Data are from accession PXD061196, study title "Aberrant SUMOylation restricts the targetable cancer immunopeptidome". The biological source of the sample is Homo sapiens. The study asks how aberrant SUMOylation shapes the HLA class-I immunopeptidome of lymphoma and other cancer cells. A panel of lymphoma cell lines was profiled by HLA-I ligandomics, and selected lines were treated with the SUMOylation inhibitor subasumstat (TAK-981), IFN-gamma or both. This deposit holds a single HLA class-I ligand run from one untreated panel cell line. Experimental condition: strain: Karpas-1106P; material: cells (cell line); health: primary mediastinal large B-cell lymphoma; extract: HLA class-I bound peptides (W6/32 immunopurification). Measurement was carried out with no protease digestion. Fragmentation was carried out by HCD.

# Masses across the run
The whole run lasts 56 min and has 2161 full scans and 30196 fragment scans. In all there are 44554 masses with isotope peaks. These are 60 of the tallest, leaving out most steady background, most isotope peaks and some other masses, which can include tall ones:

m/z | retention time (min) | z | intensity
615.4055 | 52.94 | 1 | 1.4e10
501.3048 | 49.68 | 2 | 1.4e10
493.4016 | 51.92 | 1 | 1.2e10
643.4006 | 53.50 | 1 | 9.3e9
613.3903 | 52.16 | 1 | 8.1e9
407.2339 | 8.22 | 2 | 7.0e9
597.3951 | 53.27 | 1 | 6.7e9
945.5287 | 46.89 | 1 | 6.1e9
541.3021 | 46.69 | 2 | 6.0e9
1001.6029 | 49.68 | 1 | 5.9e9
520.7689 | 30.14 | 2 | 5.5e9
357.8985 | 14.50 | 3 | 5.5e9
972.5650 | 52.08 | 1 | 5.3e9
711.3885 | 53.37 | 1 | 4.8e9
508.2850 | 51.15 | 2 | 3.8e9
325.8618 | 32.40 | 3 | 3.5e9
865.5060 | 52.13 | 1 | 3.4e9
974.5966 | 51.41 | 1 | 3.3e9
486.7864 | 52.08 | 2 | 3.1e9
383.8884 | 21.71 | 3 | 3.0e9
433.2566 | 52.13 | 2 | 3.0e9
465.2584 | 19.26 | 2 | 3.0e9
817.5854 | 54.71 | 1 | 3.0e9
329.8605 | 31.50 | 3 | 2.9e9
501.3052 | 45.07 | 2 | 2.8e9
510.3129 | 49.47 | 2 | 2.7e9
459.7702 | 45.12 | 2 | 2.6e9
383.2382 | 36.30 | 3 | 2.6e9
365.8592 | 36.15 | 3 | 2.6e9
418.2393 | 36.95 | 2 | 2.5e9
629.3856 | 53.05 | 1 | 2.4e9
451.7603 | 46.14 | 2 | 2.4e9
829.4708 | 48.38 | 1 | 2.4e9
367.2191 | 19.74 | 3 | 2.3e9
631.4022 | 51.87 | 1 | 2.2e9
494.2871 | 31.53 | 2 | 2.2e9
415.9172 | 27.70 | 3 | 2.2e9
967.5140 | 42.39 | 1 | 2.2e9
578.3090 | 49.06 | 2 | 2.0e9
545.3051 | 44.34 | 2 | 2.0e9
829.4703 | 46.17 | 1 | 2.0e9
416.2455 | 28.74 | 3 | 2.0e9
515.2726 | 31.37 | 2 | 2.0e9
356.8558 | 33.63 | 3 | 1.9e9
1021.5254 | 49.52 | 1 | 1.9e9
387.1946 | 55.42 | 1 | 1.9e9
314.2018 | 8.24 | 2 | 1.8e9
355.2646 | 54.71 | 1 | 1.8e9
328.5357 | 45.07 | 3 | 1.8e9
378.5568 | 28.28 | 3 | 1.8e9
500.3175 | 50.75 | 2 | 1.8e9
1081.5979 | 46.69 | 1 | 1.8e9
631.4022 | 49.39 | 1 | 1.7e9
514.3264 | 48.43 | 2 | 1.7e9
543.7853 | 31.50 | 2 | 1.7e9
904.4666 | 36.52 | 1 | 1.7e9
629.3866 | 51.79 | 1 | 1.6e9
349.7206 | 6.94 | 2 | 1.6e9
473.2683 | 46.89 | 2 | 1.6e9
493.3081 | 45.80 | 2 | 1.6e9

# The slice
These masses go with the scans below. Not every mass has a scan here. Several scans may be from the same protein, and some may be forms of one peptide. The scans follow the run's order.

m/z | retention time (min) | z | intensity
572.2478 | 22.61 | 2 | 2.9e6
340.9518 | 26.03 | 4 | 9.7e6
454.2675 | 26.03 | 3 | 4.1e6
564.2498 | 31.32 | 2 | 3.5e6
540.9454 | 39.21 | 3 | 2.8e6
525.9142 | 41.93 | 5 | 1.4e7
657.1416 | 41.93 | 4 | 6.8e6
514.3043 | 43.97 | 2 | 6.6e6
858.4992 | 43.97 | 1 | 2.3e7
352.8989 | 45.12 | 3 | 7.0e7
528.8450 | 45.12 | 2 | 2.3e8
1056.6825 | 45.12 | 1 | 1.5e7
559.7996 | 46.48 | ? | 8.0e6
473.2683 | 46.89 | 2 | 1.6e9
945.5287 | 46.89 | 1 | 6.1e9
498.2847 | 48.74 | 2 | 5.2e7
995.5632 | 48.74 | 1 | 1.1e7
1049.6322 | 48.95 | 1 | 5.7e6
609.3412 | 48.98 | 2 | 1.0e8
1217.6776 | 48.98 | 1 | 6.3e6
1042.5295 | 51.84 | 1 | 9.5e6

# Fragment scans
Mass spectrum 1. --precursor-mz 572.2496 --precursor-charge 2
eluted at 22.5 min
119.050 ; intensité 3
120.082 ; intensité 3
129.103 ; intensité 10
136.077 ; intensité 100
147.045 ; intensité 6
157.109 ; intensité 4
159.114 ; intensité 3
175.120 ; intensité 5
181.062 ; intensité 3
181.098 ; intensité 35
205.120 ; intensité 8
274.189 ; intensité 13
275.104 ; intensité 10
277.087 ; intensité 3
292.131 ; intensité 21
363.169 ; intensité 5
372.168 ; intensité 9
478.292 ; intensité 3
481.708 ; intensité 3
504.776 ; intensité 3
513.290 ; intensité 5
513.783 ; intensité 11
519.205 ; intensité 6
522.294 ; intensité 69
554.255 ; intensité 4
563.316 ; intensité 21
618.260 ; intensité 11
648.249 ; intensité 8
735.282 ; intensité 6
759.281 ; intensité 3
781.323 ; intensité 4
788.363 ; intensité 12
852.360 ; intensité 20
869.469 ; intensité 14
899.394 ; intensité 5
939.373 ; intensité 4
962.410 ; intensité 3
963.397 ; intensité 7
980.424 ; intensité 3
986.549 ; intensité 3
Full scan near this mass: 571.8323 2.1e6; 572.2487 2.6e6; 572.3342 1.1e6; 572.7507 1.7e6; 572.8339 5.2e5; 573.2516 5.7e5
Ion assignments:
136.077  imm(Y)
205.120  y2
275.104  b2-NH3
277.087  int(M[Oxidation]E)
292.131  b2
363.169  b3
372.168  int(AYH)
481.708  y8-H2O 2+
519.205  int(AYHM[Oxidation])
618.260  y5
781.323  y6
788.363  y7-CH4SO
852.360  y7
939.373  b7
962.410  y8-H2O
963.397  y8-NH3
980.424  y8
Candidates, best first:
* YQAYHM[Oxidation]ESV, 90%
Source protein: Rho GTPase-activating protein 4 (ARHGAP4, P98171)

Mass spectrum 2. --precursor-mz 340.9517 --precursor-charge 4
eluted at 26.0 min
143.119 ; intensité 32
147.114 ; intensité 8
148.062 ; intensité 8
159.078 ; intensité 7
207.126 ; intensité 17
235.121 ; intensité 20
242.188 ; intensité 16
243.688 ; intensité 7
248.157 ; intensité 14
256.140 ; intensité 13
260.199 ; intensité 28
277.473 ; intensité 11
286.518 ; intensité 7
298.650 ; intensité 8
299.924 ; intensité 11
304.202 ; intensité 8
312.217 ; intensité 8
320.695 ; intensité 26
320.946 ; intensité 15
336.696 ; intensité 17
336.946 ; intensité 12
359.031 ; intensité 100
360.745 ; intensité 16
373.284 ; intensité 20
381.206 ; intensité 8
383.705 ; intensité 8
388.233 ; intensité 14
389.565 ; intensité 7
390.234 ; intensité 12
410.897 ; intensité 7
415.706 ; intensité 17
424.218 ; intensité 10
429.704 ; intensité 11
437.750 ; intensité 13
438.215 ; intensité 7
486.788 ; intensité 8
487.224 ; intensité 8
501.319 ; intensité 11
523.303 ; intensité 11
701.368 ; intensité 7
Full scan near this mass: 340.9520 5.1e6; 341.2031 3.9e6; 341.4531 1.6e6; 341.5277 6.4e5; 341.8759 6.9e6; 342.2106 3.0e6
Ion assignments:
242.188  y2-H2O
243.688  y4 2+
260.199  y2
286.518  y7 3+
312.217  y5 2+
336.696  parent-NH3 4+
336.946  parent-NH3 4+ 13C
360.745  y6 2+
373.284  y3
429.704  b7-NH3 2+
438.215  b7 2+
486.788  y8 2+
487.224  b4-NH3
Candidates, best first:
* KM[Oxidation]LDHPHIIKL, 99%
Source protein: Serine/threonine-protein kinase SIK2 (SIK2, Q9H0K1)

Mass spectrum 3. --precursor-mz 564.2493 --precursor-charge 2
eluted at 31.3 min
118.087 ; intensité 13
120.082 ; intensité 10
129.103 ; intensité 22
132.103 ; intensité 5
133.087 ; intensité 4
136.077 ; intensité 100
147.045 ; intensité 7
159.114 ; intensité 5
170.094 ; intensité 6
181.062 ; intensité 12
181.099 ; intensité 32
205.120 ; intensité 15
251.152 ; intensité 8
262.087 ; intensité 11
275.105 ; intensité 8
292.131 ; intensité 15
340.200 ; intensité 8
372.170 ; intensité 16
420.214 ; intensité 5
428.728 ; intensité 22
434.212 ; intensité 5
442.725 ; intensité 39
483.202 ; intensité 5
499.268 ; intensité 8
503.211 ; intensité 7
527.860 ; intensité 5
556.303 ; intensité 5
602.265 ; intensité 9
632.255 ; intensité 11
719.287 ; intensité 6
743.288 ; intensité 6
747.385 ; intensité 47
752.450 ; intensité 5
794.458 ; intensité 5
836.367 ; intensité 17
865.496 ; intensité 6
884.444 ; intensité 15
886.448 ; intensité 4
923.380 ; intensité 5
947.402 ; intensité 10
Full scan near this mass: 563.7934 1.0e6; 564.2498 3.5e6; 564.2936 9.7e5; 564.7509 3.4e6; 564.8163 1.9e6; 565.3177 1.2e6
Relative to scan 1, the neutral mass is about 16.00 Da lighter. Recurring here: scan 1's b2 and y2. Shifted by that mass: that scan's b7 to 923.380, y5 to 602.265, y7 to 836.367.
Ion assignments:
118.087  y1
136.077  imm(Y)
205.120  y2
275.105  b2-NH3
292.131  b2
372.170  int(AYH)
503.211  int(AYHM)
602.265  y5
836.367  y7
923.380  b7
947.402  y8-NH3
Candidates, best first:
* YQAYHMESV, 99%
Source protein: Rho GTPase-activating protein 4 (ARHGAP4, P98171)

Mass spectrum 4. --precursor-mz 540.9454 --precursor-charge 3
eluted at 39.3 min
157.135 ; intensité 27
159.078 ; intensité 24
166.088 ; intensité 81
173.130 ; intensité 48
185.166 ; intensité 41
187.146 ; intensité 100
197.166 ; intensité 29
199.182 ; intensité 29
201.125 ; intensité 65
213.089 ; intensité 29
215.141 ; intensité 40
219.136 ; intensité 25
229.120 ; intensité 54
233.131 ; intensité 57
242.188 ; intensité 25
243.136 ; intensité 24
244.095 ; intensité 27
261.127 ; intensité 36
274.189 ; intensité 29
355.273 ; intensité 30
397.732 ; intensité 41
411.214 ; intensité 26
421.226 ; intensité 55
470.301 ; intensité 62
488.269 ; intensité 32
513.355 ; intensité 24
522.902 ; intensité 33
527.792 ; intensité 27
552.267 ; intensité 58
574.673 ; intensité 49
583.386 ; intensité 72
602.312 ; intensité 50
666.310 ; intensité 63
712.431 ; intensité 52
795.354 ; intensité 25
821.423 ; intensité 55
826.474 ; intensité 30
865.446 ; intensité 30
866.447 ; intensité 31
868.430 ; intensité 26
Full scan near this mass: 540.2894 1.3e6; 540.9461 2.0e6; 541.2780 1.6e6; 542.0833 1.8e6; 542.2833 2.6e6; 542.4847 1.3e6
Ion assignments:
242.188  b2
274.189  y2
355.273  b3
421.226  y3
470.301  b4
488.269  y4-CH4SO
552.267  y4
583.386  b5
602.312  y5-CH4SO
666.310  y5
712.431  b6
795.354  y6
826.474  b7
Candidates, best first:
* KLLDLENENMM[Oxidation]RV, 95%
Source protein: Formin-like protein 3 (FMNL3, Q8IVF7)

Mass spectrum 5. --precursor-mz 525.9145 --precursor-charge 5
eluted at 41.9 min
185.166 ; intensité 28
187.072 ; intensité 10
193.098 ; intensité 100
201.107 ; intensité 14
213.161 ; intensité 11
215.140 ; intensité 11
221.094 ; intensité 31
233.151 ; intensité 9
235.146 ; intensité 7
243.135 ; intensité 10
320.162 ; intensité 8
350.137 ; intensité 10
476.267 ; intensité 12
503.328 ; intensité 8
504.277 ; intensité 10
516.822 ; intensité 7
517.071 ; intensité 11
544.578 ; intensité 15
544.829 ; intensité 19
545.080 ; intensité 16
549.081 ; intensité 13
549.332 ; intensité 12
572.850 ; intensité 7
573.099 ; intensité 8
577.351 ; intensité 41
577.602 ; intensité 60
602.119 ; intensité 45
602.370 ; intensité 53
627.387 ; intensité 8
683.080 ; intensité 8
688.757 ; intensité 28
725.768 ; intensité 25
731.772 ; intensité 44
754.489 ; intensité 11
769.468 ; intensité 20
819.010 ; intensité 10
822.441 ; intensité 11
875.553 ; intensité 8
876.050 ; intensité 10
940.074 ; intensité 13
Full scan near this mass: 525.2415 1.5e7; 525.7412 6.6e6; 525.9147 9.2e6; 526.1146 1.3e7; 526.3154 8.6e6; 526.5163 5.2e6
Ion assignments:
193.098  a2
221.094  b2
320.162  b3
503.328  y12 3+
688.757  y17 3+
731.772  y18 3+
754.489  y12 2+
769.468  y19 3+
819.010  y13 2+
875.553  y14 2+
876.050  y14 2+ 13C
940.074  y15 2+
Candidates, best first:
* GYVLEGKELEFYLRKIKARKGK, 90%
Source protein: Small ribosomal subunit protein eS8 (RPS8, P62241)

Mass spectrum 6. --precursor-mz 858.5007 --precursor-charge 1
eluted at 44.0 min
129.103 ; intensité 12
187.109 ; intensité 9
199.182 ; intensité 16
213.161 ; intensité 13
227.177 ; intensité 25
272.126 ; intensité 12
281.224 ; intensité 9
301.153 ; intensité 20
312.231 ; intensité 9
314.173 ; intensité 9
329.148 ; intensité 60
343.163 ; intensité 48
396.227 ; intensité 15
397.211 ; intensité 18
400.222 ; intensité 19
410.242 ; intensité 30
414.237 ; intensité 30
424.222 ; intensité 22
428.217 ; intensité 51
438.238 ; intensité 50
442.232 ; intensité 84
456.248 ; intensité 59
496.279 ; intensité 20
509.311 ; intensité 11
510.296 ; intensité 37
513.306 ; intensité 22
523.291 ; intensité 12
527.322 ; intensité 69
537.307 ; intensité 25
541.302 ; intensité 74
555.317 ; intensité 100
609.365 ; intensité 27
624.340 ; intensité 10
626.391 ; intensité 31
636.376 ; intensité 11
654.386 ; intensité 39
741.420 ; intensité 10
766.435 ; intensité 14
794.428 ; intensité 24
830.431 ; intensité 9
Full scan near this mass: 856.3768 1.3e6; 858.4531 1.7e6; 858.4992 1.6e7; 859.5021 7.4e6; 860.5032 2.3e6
Ion assignments:
187.109  y2-H2O
199.182  a2
227.177  b2
272.126  int(GDV)
314.173  int(DVV)
329.148  int(GGDV)
343.163  int(LGGD)
438.238  b5-H2O
456.248  b5
527.322  a6
537.307  b6-H2O
555.317  b6
626.391  a7
636.376  b7-H2O
654.386  b7
741.420  b8
Candidates, best first:
* LLGGDVVSV, 98%
Source protein: TSC22 domain family protein 3 (TSC22D3, Q99576)

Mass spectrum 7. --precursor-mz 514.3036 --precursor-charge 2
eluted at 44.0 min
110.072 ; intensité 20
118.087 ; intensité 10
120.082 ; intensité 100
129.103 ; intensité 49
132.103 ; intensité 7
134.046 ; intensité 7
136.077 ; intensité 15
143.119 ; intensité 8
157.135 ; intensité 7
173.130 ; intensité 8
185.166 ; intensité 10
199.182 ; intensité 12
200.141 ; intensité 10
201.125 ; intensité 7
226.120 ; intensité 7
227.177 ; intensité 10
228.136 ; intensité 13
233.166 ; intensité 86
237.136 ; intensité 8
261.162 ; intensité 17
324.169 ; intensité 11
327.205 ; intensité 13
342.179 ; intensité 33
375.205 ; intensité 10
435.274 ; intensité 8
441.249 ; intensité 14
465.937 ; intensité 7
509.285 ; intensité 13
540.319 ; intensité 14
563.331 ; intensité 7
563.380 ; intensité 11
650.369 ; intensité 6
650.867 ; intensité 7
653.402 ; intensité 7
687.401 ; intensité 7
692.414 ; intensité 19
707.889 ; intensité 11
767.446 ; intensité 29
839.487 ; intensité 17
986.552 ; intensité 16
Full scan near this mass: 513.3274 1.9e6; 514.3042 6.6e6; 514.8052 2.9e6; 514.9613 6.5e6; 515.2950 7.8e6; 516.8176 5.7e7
Ion assignments:
110.072  imm(H)
118.087  y1
120.082  imm(F)
200.141  int(IN-CO)
228.136  int(IN)
233.166  a2
237.136  int(VH)
261.162  b2
324.169  y3-H2O
327.205  y6 2+
342.179  y3
375.205  b3
441.249  y4
540.319  y5
653.402  y6
767.446  y7
Candidates, best first:
* FINIVVHSV, 99%
Source protein: Formin-like protein 3 (FMNL3, Q8IVF7) (or a close relative)

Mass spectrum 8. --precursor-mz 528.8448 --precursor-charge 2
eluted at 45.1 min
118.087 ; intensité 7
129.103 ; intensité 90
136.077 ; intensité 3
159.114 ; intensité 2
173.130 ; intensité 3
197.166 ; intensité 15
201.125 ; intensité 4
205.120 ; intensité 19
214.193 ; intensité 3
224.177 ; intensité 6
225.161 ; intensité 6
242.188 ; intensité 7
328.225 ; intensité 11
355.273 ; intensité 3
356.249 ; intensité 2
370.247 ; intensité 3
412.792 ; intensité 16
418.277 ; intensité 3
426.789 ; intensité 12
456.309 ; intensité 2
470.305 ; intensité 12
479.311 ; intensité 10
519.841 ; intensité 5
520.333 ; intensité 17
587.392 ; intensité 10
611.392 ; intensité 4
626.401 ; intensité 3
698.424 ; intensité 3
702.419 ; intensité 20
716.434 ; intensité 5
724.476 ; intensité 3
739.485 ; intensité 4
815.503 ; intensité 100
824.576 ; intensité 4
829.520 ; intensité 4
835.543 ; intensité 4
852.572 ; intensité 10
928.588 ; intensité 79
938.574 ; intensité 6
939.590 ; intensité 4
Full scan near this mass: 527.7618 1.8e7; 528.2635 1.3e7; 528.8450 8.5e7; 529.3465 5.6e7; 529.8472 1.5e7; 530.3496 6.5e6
Ion assignments:
118.087  y1
173.130  int(LS-CO)
201.125  int(LS)
205.120  y2
214.193  a2
224.177  b2-H2O
225.161  b2-NH3
242.188  b2
355.273  b3
370.247  b6 2+
418.277  b7-NH3 2+
426.789  b7 2+
470.305  b4
519.841  parent-H2O 2+
520.333  parent-NH3 2+
587.392  y5
626.401  b5
702.419  y6
739.485  b6
815.503  y7
824.576  a7
835.543  b7-NH3
852.572  b7
928.588  y8
Candidates, best first:
* KLLDRLLSV, 99%
Source protein: Ankyrin repeat domain-containing protein 55 (ANKRD55, Q3KP44)

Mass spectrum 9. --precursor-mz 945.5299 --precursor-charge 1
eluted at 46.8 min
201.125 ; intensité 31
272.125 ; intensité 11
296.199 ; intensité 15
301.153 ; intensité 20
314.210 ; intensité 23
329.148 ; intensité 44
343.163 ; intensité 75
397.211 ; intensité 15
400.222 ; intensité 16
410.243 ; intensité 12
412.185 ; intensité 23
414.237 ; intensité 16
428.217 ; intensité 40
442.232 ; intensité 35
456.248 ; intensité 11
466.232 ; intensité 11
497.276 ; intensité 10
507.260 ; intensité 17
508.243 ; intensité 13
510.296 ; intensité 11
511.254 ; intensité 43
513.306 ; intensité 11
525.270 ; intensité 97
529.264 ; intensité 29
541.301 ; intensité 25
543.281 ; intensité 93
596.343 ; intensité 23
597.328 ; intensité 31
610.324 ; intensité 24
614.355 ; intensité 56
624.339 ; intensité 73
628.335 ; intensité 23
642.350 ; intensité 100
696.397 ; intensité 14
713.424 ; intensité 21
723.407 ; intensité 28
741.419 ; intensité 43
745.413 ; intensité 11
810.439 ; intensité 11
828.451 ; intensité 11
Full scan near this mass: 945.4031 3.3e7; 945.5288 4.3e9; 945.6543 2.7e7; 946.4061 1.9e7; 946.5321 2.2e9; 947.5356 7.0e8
Relative to scan 6, the neutral mass is about 87.03 Da heavier. Shifted by that mass: that scan's b2 to 314.210 (b3 here), b5 to 543.281 (b6 here), b6 to 642.350 (b7 here), b7 to 741.419 (b8 here), b8 to 828.451 (b9 here).
Ion assignments:
201.125  b2
272.125  int(GDV)
314.210  b3
329.148  int(GGDV)
343.163  int(LGGD)
410.243  b5-H2O
525.270  b6-H2O
543.281  b6
614.355  a7
624.339  b7-H2O
642.350  b7
713.424  a8
723.407  b8-H2O
741.419  b8
745.413  y8
810.439  b9-H2O
828.451  b9
Candidates, best first:
* SLLGGDVVSV, 99%
Source protein: TSC22 domain family protein 3 (TSC22D3, Q99576)

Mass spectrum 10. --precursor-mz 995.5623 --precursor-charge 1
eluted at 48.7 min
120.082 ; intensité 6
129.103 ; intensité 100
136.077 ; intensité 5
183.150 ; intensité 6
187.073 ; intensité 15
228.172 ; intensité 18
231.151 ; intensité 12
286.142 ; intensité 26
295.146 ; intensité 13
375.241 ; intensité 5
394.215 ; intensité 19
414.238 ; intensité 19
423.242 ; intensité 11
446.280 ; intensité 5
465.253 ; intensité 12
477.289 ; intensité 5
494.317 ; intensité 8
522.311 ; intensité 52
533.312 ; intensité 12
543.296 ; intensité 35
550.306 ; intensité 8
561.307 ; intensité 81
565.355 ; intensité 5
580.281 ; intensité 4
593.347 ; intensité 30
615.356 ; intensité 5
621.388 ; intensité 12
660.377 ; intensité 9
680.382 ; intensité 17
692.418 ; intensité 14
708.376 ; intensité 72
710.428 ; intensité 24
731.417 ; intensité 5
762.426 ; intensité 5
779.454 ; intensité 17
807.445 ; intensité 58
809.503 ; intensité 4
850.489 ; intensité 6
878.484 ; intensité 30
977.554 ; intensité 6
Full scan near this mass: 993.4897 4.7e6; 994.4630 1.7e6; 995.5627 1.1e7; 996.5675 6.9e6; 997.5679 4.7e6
Ion assignments:
120.082  imm(F)
187.073  b2
228.172  int(VK)
286.142  b3
295.146  int(FF)
375.241  int(VKF)
394.215  int(FFV)
414.238  b4
423.242  int(KFF)
446.280  int(AVKF)
465.253  int(FFVA)
522.311  int(VKFF)
533.312  a5
543.296  b5-H2O
561.307  b5
680.382  a6
708.376  b6
710.428  y6
779.454  a7
807.445  b7
809.503  y7
850.489  a8
878.484  b8
977.554  parent-H2O
Candidates, best first:
* DAVKFFVAV, 99%
Source protein: C-Jun-amino-terminal kinase-interacting protein 4 (SPAG9, O60271)

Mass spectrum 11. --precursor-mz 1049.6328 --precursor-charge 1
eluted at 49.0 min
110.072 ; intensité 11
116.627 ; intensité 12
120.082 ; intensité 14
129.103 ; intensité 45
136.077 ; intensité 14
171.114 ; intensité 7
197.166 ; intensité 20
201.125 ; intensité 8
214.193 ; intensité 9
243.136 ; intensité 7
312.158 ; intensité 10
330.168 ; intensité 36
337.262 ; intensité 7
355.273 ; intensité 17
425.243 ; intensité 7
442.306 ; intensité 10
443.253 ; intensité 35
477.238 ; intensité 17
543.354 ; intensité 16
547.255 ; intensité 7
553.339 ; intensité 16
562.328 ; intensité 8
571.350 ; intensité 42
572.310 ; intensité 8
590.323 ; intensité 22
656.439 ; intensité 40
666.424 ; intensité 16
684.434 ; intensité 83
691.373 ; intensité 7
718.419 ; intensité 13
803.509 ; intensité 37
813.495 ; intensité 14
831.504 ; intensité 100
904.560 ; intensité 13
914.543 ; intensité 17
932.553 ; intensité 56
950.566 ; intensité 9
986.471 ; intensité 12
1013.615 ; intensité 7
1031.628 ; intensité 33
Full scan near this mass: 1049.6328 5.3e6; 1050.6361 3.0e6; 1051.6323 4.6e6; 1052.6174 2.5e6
Ion assignments:
120.082  imm(F)
201.125  y2-H2O
214.193  a2
243.136  int(EL)
312.158  int(LSE-H2O)
330.168  int(LSE)
355.273  b3
442.306  b4
443.253  int(ILSE)
477.238  int(SELF)
543.354  a5
553.339  b5-H2O
571.350  b5
590.323  y5-H2O
656.439  a6
666.424  b6-H2O
684.434  b6
803.509  a7
813.495  b7-H2O
831.504  b7
904.560  a8
914.543  b8-H2O
932.553  b8
1031.628  parent-H2O
Candidates, best first:
* KILSELFTV, 99%
Source protein: G2/M phase-specific E3 ubiquitin-protein ligase (G2E3, Q7L622)

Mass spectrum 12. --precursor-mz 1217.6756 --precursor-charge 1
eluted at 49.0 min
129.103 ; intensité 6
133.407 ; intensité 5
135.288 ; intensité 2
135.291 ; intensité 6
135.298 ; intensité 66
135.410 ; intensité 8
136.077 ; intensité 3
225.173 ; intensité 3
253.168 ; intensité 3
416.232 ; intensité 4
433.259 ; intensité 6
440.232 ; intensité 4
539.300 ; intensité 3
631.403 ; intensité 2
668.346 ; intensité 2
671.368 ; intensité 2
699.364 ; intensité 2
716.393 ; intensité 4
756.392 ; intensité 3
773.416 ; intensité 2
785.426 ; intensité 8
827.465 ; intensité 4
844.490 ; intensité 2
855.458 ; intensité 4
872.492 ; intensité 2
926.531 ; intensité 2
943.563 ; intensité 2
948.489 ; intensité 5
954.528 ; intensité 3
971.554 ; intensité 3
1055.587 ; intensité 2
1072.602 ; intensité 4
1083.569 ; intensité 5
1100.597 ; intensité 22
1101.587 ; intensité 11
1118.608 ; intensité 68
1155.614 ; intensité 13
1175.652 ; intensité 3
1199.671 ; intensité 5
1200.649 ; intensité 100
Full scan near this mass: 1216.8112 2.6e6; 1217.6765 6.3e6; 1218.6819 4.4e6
Ion assignments:
136.077  imm(Y)
433.259  b3
440.232  int(PWGV)
539.300  int(PWGVV)
668.346  int(PWGVVE)
699.364  b5-NH3
716.393  b5
756.392  b6-NH3
773.416  b6
785.426  y7
844.490  a7
855.458  b7-NH3
872.492  b7
943.563  a8
948.489  y8
954.528  b8-NH3
971.554  b8
1072.602  a9
1083.569  b9-NH3
1100.597  b9
1199.671  parent-H2O
1200.649  parent-NH3
Candidates, best first:
* RLYPWGVVEV, 99%
Source protein: Septin-2 (SEPTIN2, Q15019)

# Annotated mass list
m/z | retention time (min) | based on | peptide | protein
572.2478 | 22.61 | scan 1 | YQAYHM[Oxidation]ESV | ARHGAP4
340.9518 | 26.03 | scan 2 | KM[Oxidation]LDHPHIIKL | SIK2
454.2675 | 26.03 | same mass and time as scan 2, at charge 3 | KM[Oxidation]LDHPHIIKL | SIK2
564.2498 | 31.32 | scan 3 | YQAYHMESV | ARHGAP4
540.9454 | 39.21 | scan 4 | KLLDLENENMM[Oxidation]RV | FMNL3
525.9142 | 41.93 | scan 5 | GYVLEGKELEFYLRKIKARKGK | RPS8
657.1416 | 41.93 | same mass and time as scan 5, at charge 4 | GYVLEGKELEFYLRKIKARKGK | RPS8
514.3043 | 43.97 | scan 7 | FINIVVHSV | FMNL3 (or a close relative)
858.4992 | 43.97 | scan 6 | LLGGDVVSV | TSC22D3
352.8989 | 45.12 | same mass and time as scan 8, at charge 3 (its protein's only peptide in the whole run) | KLLDRLLSV | ANKRD55 (rests on one peptide)
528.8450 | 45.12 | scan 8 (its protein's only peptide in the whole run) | KLLDRLLSV | ANKRD55 (rests on one peptide)
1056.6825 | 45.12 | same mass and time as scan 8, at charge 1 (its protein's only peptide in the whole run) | KLLDRLLSV | ANKRD55 (rests on one peptide)
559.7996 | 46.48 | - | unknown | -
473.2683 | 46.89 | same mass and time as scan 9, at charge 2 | SLLGGDVVSV | TSC22D3
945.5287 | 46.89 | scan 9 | SLLGGDVVSV | TSC22D3
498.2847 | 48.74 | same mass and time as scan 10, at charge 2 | DAVKFFVAV | SPAG9
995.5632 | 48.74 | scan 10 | DAVKFFVAV | SPAG9
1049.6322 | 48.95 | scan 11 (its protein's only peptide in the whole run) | KILSELFTV | G2E3 (rests on one peptide)
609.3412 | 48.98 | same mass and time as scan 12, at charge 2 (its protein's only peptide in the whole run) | RLYPWGVVEV | SEPTIN2 (rests on one peptide)
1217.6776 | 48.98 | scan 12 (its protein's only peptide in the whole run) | RLYPWGVVEV | SEPTIN2 (rests on one peptide)
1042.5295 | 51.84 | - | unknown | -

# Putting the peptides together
- Scans 4 and 7: 2 peptides of Formin-like protein 3 (FMNL3, Q8IVF7). These scans cover residues 326-334 and 411-423 of its 1028 residues. 1 of the peptides could also come from a close relative.
- Scans 6 and 9: 2 peptides of TSC22 domain family protein 3 (TSC22D3, Q99576). These scans cover residues 27-36 of its 134 residues.